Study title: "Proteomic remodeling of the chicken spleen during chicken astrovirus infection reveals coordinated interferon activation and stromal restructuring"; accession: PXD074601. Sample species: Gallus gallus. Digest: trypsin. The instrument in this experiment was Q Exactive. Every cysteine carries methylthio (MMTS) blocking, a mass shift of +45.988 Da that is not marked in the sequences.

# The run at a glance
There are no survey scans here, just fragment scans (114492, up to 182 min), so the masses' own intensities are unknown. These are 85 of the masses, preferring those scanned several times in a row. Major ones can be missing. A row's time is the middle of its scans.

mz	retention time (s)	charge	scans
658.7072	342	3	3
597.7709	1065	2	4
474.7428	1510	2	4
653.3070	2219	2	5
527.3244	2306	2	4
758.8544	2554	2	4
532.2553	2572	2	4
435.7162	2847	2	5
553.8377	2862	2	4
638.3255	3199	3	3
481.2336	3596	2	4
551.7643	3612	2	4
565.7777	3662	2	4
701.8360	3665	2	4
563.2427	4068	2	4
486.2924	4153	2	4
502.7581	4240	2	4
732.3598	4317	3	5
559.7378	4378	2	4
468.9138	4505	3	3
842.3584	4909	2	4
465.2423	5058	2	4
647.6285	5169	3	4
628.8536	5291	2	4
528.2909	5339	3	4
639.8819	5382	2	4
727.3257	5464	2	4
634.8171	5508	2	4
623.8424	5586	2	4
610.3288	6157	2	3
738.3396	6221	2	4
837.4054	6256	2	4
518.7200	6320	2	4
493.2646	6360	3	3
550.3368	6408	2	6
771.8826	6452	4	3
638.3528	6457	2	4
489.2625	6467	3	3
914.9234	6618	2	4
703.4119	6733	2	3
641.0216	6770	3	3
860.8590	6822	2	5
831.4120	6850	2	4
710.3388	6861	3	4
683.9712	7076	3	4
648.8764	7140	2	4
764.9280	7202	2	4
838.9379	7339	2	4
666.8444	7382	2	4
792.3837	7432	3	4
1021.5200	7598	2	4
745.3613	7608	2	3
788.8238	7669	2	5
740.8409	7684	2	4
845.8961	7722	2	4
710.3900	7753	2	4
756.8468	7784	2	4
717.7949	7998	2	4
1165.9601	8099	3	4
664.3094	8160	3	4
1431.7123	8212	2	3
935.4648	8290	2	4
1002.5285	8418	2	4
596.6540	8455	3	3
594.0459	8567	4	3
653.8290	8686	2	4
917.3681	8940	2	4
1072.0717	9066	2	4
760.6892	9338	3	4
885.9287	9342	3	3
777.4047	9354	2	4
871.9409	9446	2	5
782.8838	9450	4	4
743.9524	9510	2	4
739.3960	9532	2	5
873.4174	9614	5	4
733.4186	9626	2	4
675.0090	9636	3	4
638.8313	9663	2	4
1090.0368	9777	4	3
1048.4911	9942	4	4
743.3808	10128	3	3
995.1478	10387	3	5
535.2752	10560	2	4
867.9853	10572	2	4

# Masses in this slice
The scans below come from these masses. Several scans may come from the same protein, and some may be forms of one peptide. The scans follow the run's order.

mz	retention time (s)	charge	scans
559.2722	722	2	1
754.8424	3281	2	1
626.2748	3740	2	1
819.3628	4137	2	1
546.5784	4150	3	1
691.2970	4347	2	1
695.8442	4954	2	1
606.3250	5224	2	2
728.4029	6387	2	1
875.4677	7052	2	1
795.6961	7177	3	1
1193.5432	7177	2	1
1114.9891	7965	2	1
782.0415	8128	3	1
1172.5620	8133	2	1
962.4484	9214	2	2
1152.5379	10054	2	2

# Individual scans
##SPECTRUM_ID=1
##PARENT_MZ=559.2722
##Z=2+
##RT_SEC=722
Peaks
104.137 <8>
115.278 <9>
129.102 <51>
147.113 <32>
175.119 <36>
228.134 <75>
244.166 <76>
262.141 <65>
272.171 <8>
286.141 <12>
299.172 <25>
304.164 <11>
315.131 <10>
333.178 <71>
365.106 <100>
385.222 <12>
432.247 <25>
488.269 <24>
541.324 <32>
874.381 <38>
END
Explained peaks: y1-H2O+ (129.102), y1+ (147.113), y2+ (244.166), b7+ (874.381)
Call: KDEEKEDPK (confidence 0.60)
Protein: Nucleosome assembly protein 1 like 1 (NAP1L1, E1BZS2), if the peptide is right

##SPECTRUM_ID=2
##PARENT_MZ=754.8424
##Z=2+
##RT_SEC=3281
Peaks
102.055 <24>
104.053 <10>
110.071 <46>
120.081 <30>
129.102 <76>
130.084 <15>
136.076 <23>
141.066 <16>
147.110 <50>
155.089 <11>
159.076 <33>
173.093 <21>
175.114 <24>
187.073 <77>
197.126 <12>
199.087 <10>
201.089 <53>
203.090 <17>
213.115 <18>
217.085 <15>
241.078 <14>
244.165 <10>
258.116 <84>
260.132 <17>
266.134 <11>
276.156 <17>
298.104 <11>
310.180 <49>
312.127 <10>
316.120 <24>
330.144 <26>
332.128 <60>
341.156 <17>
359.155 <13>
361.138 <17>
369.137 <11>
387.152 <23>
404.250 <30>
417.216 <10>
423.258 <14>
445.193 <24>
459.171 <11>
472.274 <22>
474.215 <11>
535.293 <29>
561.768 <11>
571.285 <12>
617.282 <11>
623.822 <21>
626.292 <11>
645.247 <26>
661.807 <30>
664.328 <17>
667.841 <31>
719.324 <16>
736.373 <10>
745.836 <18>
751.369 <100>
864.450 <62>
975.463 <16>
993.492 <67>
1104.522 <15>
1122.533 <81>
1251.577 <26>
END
Explained peaks: immonium E (102.055), immonium M (104.053), y1-H2O+ (129.102), y1+ (147.110), a2+ (159.076), b2+ (187.073), y2+ (276.156), a4+ (359.155), b4-H2O+ (369.137), b4+ (387.152), y3+ (404.250), int(AEEE) (459.171), y4+ (535.293), y9++ (561.768), y10-H2O++ (617.282), y10++ (626.292), b6+ (645.247), y11++ (661.807), y5+ (664.328), y12++ (719.324), p-H2O++ (745.836), y6+ (751.369), y7+ (864.450), y8-H2O+ (975.463), y8+ (993.492), y9-H2O+ (1104.522), y9+ (1122.533), y10+ (1251.577)
Call: ADAEEEISEMKEK (confidence 0.99)
Protein: a variant or close relative of Nucleosome assembly protein 1 like 1 (NAP1L1, E1BZS2)

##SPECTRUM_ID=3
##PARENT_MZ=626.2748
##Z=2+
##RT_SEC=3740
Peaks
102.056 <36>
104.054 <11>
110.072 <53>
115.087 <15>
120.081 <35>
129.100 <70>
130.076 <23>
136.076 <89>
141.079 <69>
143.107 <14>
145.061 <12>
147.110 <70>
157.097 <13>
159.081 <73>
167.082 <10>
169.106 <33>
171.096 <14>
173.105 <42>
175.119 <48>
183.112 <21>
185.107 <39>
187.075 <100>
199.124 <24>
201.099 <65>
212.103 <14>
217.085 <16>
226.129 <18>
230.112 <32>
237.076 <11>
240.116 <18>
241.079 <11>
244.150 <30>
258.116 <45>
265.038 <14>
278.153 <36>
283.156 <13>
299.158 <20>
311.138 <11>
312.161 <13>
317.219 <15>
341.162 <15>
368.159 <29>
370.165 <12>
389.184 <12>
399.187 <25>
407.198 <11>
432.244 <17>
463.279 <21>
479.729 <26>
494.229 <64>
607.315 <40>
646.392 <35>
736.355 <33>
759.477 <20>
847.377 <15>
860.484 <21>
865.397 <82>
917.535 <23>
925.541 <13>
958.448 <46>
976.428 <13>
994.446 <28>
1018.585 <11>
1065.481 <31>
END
Compared with scan 2, this peptide measures about 257.14 Da lighter. The peaks in common include scan 2's b2+ and y1+. Moved by the same mass: scan 2's y4+ to 278.153 (y2+ here), y5+ to 407.198 (y3+ here), y6+ to 494.229 (y4+ here), y7+ to 607.315 (y5+ here), y8+ to 736.355 (y6+ here).
Explained peaks: immonium E (102.056), immonium M (104.054), y1+ (147.110), b2+ (187.075), a3+ (230.112), y2+ (278.153), y3-H2O+ (389.184), y3+ (407.198), y4+ (494.229), y5+ (607.315), y6+ (736.355), y7-H2O+ (847.377), y7+ (865.397), y8-H2O+ (976.428), y8+ (994.446), y9+ (1065.481)
Call: ADAEEEISEMK (confidence 0.99)
Protein: a variant or close relative of Nucleosome assembly protein 1 like 1 (NAP1L1, E1BZS2)

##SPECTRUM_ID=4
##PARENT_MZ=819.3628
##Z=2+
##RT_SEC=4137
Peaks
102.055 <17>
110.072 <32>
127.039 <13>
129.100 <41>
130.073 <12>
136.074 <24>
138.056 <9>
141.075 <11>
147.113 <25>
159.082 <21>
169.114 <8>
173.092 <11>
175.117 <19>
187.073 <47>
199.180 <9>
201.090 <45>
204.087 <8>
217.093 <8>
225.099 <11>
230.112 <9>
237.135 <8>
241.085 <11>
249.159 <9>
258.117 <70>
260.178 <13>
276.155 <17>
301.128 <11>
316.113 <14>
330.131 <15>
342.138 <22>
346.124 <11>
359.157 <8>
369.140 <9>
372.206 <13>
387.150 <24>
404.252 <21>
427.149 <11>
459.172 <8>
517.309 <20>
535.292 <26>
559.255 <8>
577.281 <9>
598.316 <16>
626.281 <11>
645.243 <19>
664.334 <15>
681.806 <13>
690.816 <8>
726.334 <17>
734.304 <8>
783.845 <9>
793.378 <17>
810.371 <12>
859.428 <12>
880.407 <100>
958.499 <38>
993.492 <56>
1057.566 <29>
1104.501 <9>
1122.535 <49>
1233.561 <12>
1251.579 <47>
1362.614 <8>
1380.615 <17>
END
Explained peaks: immonium E (102.055), y1+ (147.113), b2+ (187.073), a3+ (230.112), y2+ (276.155), int(DAE) (316.113), int(AEE) (330.131), int(SEE) (346.124), a4+ (359.157), b4-H2O+ (369.140), b4+ (387.150), y3+ (404.252), int(AEEE) (459.172), y4+ (535.292), b6+ (645.243), y5+ (664.334), y11-H2O++ (681.806), y11++ (690.816), y12++ (726.334), y13++ (783.845), y6+ (793.378), p-H2O++ (810.371), y7+ (880.407), y8+ (993.492), y9+ (1122.535), y10-H2O+ (1233.561), y10+ (1251.579), y11-H2O+ (1362.614), y11+ (1380.615)
Call: ADAEEEISEEMKEK (confidence 0.99)
Protein: Nucleosome assembly protein 1 like 1 (NAP1L1, E1BZS2)

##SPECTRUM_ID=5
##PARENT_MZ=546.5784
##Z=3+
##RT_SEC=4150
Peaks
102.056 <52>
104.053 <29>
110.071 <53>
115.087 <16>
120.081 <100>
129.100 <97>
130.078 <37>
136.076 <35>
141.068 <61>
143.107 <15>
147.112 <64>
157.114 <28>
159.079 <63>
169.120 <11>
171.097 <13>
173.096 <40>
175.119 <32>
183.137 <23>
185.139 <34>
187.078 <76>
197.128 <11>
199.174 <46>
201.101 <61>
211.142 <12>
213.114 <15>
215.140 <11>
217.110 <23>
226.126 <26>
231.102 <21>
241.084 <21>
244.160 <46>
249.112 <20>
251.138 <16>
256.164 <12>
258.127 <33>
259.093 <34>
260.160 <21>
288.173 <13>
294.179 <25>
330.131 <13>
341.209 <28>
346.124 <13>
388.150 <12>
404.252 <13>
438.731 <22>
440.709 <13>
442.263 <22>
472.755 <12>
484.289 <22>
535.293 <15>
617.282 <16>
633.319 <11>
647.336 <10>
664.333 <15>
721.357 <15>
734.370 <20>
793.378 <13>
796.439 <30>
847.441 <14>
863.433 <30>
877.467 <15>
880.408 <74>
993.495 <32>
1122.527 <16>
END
The same neutral mass as scan 4, at another charge and at about the same time. Shared peaks include that scan's y1+, y3+, y4+, y5+, y6+, y7+ and y8+.
Explained peaks: immonium E (102.056), immonium M (104.053), y1+ (147.112), a2+ (159.079), y3+ (404.252), y7++ (440.709), y4+ (535.293), y5+ (664.333), y6+ (793.378), y7+ (880.408), y8+ (993.495)
Call: ADAEEEISEEMKEK (confidence 0.99)
Protein: Nucleosome assembly protein 1 like 1 (NAP1L1, E1BZS2)

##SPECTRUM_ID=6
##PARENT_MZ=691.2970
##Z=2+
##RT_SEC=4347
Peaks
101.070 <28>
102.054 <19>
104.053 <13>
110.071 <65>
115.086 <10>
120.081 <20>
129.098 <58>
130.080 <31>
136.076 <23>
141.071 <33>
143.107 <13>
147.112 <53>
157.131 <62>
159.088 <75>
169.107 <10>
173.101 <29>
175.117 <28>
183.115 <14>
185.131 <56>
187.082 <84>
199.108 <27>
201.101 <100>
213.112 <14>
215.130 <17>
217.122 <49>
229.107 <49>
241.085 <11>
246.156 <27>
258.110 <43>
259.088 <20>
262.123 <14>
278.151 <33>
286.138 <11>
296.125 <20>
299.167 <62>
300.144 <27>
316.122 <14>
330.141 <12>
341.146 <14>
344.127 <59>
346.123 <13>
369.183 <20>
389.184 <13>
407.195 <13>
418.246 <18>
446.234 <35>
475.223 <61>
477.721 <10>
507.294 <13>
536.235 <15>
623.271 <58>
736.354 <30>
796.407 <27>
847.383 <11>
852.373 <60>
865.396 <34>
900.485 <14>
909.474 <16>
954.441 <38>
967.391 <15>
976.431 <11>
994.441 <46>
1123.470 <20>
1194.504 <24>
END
Explained peaks: immonium E (102.054), immonium M (104.053), y1+ (147.112), b3+ (258.110), y2+ (278.151), int(SEE) (346.123), y3-H2O+ (389.184), y3+ (407.195), y4+ (536.235), y5+ (623.271), y6+ (736.354), y7-H2O+ (847.383), y7+ (865.396), y8-H2O+ (976.431), y8+ (994.441), y9+ (1123.470), y10+ (1194.504)
Call: ADAEEEISEEMK via the M+1 peak (confidence 0.99)
Protein: Nucleosome assembly protein 1 like 1 (NAP1L1, E1BZS2)

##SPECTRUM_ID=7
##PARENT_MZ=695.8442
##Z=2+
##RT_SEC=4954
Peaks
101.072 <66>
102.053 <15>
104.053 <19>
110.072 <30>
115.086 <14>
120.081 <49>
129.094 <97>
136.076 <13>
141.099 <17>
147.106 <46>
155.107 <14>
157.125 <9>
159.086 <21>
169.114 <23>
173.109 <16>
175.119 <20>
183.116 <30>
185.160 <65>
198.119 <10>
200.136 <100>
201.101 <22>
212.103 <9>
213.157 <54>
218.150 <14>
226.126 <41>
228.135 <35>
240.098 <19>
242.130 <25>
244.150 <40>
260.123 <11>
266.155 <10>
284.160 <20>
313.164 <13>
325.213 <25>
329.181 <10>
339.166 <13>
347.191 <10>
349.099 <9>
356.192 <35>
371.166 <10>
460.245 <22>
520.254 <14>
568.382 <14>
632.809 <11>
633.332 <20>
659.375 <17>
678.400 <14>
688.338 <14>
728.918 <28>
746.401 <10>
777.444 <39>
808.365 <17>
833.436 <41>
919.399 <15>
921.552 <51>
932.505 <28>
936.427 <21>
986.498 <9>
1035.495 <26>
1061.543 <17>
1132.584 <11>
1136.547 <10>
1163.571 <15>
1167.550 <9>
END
Explained peaks: a2+ (200.136), y2+ (218.150), b2+ (228.135), y3-H2O+ (329.181), b3-NH3+ (339.166), y3+ (347.191), int(QCA) (349.099), b3+ (356.192), y6+ (659.375), y7+ (808.365), y8-NH3+ (919.399), y8+ (936.427), y9+ (1035.495), y10+ (1163.571)
Call: NLQVQCAQIEAK (confidence 0.99)
Protein: Nucleosome assembly protein 1 like 1 (NAP1L1, E1BZS2)
Probably co-isolated: TGTAEVSSILEER [z=2] - y1+ (175.119), b3+ (260.123), y6+ (746.401), y7+ (833.436), y8+ (932.505), y9+ (1061.543), y10+ (1132.584)

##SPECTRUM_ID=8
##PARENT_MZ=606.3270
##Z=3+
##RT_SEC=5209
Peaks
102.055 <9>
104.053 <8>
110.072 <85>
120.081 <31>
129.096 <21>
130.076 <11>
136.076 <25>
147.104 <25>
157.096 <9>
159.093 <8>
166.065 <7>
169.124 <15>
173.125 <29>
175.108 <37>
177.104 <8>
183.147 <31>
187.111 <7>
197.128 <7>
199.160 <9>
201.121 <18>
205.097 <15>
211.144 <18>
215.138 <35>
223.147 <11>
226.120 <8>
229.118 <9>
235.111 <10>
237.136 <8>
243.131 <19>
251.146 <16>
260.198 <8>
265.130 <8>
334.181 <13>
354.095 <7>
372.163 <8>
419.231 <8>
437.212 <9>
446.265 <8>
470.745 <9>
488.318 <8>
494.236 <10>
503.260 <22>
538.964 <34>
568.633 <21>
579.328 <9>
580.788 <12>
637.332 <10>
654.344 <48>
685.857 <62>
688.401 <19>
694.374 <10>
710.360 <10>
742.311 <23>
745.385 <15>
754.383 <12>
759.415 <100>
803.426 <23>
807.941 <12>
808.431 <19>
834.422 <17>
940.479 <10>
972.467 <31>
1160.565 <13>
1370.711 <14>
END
Explained peaks: immonium E (102.055), immonium H (110.072), immonium Y (136.076), a2+ (183.147), b2+ (211.144), b4-H2O++ (215.138), y8++ (470.745), y4+ (488.318), y13+++ (503.260), y15+++ (568.633), y10++ (580.788), y11++ (637.332), y12++ (685.857), y6+ (688.401), y13-H2O++ (745.385), y13++ (754.383), y7+ (803.426), y8+ (940.479), y10+ (1160.565), y12+ (1370.711)
Call: IPVHPIGYHDAESLLR (confidence 0.99)
Protein: Glutamate carboxypeptidase 2 (FOLH1, A0A8V0XXK2)

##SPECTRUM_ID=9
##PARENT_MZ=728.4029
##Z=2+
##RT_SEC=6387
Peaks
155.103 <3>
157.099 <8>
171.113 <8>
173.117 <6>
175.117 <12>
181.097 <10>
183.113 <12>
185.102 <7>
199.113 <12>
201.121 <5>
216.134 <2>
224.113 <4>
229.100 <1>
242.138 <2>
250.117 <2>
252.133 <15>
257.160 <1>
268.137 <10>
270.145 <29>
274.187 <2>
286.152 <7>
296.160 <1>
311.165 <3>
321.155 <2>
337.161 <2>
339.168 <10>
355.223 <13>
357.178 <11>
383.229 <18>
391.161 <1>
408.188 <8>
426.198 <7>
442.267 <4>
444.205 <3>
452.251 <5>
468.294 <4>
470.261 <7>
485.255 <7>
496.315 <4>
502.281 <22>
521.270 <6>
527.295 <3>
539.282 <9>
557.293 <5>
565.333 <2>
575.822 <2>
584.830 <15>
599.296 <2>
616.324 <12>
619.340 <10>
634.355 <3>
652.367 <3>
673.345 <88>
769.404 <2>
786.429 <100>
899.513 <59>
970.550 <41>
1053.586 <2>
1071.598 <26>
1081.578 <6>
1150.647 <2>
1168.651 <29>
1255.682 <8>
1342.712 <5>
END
Explained peaks: no ion series assigned
Call: no confident match

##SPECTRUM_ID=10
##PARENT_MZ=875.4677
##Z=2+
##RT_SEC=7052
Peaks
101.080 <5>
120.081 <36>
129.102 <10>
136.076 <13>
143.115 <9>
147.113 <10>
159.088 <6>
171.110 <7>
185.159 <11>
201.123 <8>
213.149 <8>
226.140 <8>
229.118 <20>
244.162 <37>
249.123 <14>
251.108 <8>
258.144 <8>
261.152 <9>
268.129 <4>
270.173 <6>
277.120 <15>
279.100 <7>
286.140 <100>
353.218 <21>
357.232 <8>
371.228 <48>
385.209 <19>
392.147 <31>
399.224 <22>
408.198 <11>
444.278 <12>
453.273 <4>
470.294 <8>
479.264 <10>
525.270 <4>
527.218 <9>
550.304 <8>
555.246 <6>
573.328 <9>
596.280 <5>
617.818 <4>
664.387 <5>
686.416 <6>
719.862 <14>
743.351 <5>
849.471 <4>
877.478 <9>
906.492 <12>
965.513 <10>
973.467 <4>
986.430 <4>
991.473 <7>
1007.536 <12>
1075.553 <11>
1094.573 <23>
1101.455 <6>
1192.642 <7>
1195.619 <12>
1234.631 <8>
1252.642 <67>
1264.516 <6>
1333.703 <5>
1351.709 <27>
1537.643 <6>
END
Explained peaks: y1-H2O+ (129.102), immonium Y (136.076), y1+ (147.113), a2+ (201.123), b2+ (229.118), y2+ (244.162), a3+ (258.144), b3-H2O+ (268.129), b3+ (286.140), a4+ (371.228), int(DGLV) (385.209), b4+ (399.224), y4+ (444.278), y5+ (573.328), y12-H2O++ (617.818), y7+ (849.471), y8+ (906.492), y9+ (1007.536), y10+ (1094.573), y11+ (1195.619), y12-H2O+ (1234.631), y12+ (1252.642), y13-H2O+ (1333.703), y13+ (1351.709)
Call: LDGLVGTSTGYIESLPK (confidence 0.99)
Protein: Nucleosome assembly protein 1 like 1 (NAP1L1, E1BZS2)
Probably co-isolated: LVSWYDNEFGYSNR [z=2] - y5+ (596.280), y6+ (743.351), y8+ (986.430), y9+ (1101.455), y10+ (1264.516), y12+ (1537.643)

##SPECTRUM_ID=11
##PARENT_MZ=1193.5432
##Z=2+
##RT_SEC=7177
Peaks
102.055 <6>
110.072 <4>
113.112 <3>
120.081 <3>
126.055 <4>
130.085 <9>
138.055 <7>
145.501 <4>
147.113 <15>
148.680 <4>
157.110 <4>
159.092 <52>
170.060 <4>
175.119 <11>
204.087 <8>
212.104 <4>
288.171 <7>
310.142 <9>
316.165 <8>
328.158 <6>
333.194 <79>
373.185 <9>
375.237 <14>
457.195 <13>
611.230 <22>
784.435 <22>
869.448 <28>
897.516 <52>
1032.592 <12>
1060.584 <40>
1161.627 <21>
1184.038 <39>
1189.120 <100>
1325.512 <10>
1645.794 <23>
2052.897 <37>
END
Explained peaks: immonium E (102.055), y1-NH3+ (130.085), y1+ (147.113), immonium W (159.092), y2-NH3+ (316.165), y2+ (333.194), b3+ (373.185), int(EPTE) (457.195), y4+ (611.230), b7+ (784.435), b8+ (897.516), a9+ (1032.592), b9+ (1060.584), p-H2O++ (1184.038), y10+ (1325.512), b14+ (1645.794), b17+ (2052.897)
Call: RSEIINAIYEPTEEECEWK via the M+1 peak (confidence 0.90)
Protein: Nucleosome assembly protein 1 like 1 (NAP1L1, E1BZS2)

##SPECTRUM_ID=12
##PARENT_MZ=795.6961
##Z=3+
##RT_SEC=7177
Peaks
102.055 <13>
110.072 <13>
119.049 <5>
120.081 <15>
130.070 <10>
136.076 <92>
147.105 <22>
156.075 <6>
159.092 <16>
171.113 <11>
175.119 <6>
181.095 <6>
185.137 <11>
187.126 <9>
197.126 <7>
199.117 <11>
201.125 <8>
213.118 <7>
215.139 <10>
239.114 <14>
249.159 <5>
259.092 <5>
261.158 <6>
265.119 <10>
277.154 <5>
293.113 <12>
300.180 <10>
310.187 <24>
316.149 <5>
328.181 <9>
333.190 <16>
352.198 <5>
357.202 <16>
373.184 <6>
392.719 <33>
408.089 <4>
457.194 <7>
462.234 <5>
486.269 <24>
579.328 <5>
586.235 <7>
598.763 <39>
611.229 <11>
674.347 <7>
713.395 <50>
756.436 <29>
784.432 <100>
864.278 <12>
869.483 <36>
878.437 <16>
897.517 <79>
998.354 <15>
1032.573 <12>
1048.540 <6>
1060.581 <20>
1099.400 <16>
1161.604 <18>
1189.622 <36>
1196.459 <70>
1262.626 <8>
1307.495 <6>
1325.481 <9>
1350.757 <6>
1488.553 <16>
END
Explained peaks: immonium E (102.055), immonium Y (136.076), immonium W (159.092), int(IY-CO) (249.159), int(EE) (259.092), int(YE-CO) (265.119), int(IY) (277.154), int(YE) (293.113), b5++ (300.180), y2+ (333.190), b6++ (357.202), b3+ (373.184), b7++ (392.719), int(EEC) (408.089), int(EPTE) (457.194), y3+ (462.234), b4+ (486.269), int(PTEEE) (586.235), y4+ (611.229), b6+ (713.395), a7+ (756.436), b7+ (784.432), b8+ (897.517), y7+ (998.354), b9+ (1060.581), y8+ (1099.400), b10+ (1189.622), y9+ (1196.459), y10-H2O+ (1307.495), y11+ (1488.553)
Call: RSEIINAIYEPTEEECEWK (confidence 0.99)
Protein: Nucleosome assembly protein 1 like 1 (NAP1L1, E1BZS2)

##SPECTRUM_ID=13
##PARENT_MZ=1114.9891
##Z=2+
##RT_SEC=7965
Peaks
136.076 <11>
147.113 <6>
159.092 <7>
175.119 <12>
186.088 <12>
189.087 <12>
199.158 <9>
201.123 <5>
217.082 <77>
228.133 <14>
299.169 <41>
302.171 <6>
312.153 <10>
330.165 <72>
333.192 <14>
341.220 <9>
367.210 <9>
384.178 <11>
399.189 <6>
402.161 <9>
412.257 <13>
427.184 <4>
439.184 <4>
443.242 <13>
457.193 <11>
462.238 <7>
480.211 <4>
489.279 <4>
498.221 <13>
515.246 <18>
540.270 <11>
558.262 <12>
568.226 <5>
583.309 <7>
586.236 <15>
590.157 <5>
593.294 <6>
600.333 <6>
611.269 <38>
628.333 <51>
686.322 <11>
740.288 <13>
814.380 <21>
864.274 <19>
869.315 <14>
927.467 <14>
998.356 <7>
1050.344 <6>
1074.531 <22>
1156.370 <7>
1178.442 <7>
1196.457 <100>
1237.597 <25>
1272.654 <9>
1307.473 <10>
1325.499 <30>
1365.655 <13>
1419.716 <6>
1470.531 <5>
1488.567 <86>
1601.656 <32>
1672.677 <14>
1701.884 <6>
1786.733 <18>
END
Relative to scan 12, the neutral mass is about 156.10 Da lighter. Recurring here: that scan's y2+, y3+, y7+, y9+ and y11+. Shifted by that mass: that scan's b3+ to 217.082 (b2+ here), b4+ to 330.165 (b3+ here), b7+ to 628.333 (b6+ here).
Explained peaks: immonium Y (136.076), y1+ (147.113), immonium W (159.092), int(NA) (186.088), a2+ (189.087), b2+ (217.082), int(IN) (228.133), int(INA) (299.169), a3+ (302.171), b3-H2O+ (312.153), b3+ (330.165), y2+ (333.192), int(IIN) (341.220), int(IINA) (412.257), int(EPTE) (457.193), y3+ (462.238), b5-NH3+ (540.270), int(PTEEE) (586.236), a6+ (600.333), b6+ (628.333), y6+ (869.315), y7+ (998.356), y9-H2O+ (1178.442), y9+ (1196.457), y10+ (1325.499), y11+ (1488.567), y12+ (1601.656), y13+ (1672.677), y14+ (1786.733)
Call: SEIINAIYEPTEEECEWK (confidence 0.99)
Protein: Nucleosome assembly protein 1 like 1 (NAP1L1, E1BZS2)

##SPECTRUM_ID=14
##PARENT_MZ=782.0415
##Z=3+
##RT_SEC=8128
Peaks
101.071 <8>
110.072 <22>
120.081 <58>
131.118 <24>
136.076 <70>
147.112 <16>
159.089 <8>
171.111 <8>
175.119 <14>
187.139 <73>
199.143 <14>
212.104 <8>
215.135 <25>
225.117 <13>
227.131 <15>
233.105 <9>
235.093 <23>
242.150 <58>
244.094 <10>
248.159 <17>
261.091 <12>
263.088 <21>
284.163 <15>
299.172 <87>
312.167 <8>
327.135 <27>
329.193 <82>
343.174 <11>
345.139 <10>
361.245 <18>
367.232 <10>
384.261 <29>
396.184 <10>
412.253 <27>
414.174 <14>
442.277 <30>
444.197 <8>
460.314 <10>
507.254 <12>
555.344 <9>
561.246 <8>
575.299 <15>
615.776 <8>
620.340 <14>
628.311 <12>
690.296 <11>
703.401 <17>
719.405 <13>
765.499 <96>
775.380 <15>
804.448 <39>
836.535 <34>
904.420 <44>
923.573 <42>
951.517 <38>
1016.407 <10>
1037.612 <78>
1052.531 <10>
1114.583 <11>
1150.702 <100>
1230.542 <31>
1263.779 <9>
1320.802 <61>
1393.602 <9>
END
Explained peaks: immonium H (110.072), immonium F (120.081), immonium Y (136.076), y1+ (147.112), y2+ (248.159), int(TNE) (345.139), y3+ (361.245), y4+ (460.314), int(EFHF) (561.246), b10++ (615.776), b5+ (628.311), y6+ (703.401), b6+ (775.380), y7+ (804.448), b7+ (904.420), y8+ (951.517), y9+ (1114.583), b10+ (1230.542), b11+ (1393.602)
Call: TLEFHFEPNDYFTNEVLTK (confidence 0.99)
Protein: Nucleosome assembly protein 1 like 1 (NAP1L1, E1BZS2)

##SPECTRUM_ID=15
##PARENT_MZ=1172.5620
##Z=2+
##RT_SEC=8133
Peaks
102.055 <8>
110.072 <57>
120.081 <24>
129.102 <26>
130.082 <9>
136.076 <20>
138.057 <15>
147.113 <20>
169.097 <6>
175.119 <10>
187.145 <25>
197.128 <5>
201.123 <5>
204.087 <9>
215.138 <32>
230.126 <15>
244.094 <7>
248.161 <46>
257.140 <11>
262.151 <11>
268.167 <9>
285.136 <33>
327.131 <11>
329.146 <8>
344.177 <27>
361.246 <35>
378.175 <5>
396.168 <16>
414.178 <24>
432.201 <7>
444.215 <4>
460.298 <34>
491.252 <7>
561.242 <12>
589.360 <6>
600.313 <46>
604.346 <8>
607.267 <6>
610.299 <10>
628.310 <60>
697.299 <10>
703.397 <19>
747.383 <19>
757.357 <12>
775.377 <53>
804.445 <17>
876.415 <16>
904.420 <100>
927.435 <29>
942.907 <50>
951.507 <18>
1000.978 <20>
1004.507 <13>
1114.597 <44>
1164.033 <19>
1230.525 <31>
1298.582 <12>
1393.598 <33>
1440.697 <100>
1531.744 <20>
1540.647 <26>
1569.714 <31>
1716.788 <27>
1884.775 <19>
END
The same neutral mass as scan 14, in a different charge state and at about the same time. The peaks in common include scan 14's b11+, y1+, y2+, y3+, y6+, y7+, y8+ and y9+.
Explained peaks: immonium E (102.055), immonium H (110.072), immonium F (120.081), y1-H2O+ (129.102), immonium Y (136.076), y1+ (147.113), a2+ (187.145), b2-H2O+ (197.128), b2+ (215.138), int(NE) (244.094), y2+ (248.161), int(FH-CO) (257.140), int(FH) (285.136), int(PND) (327.131), b3+ (344.177), y3+ (361.246), int(EFH-H2O) (396.168), int(EFH) (414.178), int(FHF) (432.201), b4+ (491.252), int(EFHF) (561.242), y5+ (589.360), a5+ (600.313), b10-NH3++ (607.267), b5-H2O+ (610.299), b5+ (628.310), b11++ (697.299), y6+ (703.397), a6+ (747.383), b6-H2O+ (757.357), b6+ (775.377), y7+ (804.445), b7+ (904.420), y15++ (927.435), b15++ (942.907), y8+ (951.507), y16++ (1000.978), y9+ (1114.597), p-NH3++ (1164.033), b10+ (1230.525), b11+ (1393.598), y12+ (1440.697), b12+ (1540.647), y13+ (1569.714), y14+ (1716.788), b15+ (1884.775)
Call: TLEFHFEPNDYFTNEVLTK (confidence 0.99)
Protein: Nucleosome assembly protein 1 like 1 (NAP1L1, E1BZS2)

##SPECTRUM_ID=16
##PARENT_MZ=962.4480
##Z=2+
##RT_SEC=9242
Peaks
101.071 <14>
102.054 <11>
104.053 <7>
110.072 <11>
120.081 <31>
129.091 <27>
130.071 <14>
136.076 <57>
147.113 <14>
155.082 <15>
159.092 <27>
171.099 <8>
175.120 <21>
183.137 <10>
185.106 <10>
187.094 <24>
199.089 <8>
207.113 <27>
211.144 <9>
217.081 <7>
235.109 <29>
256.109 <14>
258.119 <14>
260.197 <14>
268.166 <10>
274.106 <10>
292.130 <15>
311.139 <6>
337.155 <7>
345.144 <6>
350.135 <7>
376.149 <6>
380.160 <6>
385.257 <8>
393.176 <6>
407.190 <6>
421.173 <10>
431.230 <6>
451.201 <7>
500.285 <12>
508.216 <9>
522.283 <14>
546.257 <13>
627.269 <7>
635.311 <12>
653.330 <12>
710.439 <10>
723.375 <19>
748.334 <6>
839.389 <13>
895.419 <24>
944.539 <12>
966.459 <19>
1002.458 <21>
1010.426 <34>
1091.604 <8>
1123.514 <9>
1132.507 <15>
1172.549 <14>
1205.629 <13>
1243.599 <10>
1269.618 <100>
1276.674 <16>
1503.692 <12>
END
Explained peaks: immonium E (102.054), immonium M (104.053), immonium F (120.081), immonium Y (136.076), y1+ (147.113), int(PG) (155.082), a2+ (207.113), int(ES) (217.081), b2+ (235.109), y2+ (260.197), int(PGI) (268.166), b3+ (292.130), int(YDA) (350.135), a4+ (393.176), b4+ (421.173), int(PGIY) (431.230), y4+ (522.283), int(PGIYD) (546.257), y11++ (635.311), y5+ (653.330), y7+ (839.389), y8+ (1002.458), y10+ (1172.549), y11+ (1269.618), y13+ (1503.692)
Call: YAGESFPGIYDAMFDIK (confidence 0.99)
Protein: Glutamate carboxypeptidase 2 (FOLH1, A0A8V0XXK2)

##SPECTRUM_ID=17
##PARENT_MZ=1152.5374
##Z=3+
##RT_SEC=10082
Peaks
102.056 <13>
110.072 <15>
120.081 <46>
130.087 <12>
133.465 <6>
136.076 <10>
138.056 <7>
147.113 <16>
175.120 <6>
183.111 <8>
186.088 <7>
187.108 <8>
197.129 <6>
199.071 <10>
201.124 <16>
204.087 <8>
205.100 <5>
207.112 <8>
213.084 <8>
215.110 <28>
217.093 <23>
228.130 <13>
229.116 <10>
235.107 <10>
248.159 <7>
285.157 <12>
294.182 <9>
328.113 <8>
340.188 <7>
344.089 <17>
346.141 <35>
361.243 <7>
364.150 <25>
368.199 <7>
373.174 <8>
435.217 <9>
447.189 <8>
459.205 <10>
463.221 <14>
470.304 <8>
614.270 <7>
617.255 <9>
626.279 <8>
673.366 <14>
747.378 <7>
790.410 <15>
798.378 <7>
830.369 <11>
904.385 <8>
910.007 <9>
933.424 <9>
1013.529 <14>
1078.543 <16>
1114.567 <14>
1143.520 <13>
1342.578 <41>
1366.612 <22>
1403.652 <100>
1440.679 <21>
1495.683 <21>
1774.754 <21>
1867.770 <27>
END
Explained peaks: immonium E (102.056), immonium H (110.072), immonium F (120.081), y1-NH3+ (130.087), immonium Y (136.076), y1+ (147.113), a2+ (207.112), b2+ (235.107), y2+ (248.159), int(VGQ) (285.157), b3-H2O+ (346.141), y3+ (361.243), b3+ (364.150), b4+ (463.221), y9+ (1114.567), y23++ (1403.652), y12+ (1440.679)
Call: FSEVGQPMSFTLEFHFEPNDYFTNEVLTK via the M+2 peak (confidence 0.85)
Protein: Nucleosome assembly protein 1 like 1 (NAP1L1, E1BZS2)

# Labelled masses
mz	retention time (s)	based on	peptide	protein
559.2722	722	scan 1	KDEEKEDPK (uncertain)	NAP1L1, if the peptide is right
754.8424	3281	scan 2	ADAEEEISEMKEK	a variant or close relative of NAP1L1
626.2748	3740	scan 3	ADAEEEISEMK	a variant or close relative of NAP1L1
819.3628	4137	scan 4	ADAEEEISEEMKEK	NAP1L1
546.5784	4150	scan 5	ADAEEEISEEMKEK	NAP1L1
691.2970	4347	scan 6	ADAEEEISEEMK via the M+1 peak	NAP1L1
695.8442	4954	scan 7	NLQVQCAQIEAK	NAP1L1
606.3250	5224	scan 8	IPVHPIGYHDAESLLR	FOLH1
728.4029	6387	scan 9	unknown	-
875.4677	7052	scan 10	LDGLVGTSTGYIESLPK	NAP1L1
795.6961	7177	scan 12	RSEIINAIYEPTEEECEWK	NAP1L1
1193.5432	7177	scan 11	RSEIINAIYEPTEEECEWK via the M+1 peak	NAP1L1
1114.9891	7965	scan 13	SEIINAIYEPTEEECEWK	NAP1L1
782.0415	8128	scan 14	TLEFHFEPNDYFTNEVLTK	NAP1L1
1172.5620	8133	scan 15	TLEFHFEPNDYFTNEVLTK	NAP1L1
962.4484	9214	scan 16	YAGESFPGIYDAMFDIK	FOLH1
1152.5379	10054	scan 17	FSEVGQPMSFTLEFHFEPNDYFTNEVLTK via the M+2 peak	NAP1L1

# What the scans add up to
- Scans 2, 3, 4, 5, 6, 7, 10, 11, 12, 13, 14, 15 and 17: 10 peptides of Nucleosome assembly protein 1 like 1 (NAP1L1, E1BZS2) or of its close relatives. Scan 1 may belong here too.
- Scans 8 and 16: 2 peptides of Glutamate carboxypeptidase 2 (FOLH1, A0A8V0XXK2). These scans cover residues 311-326 and 719-735 of its 769 residues.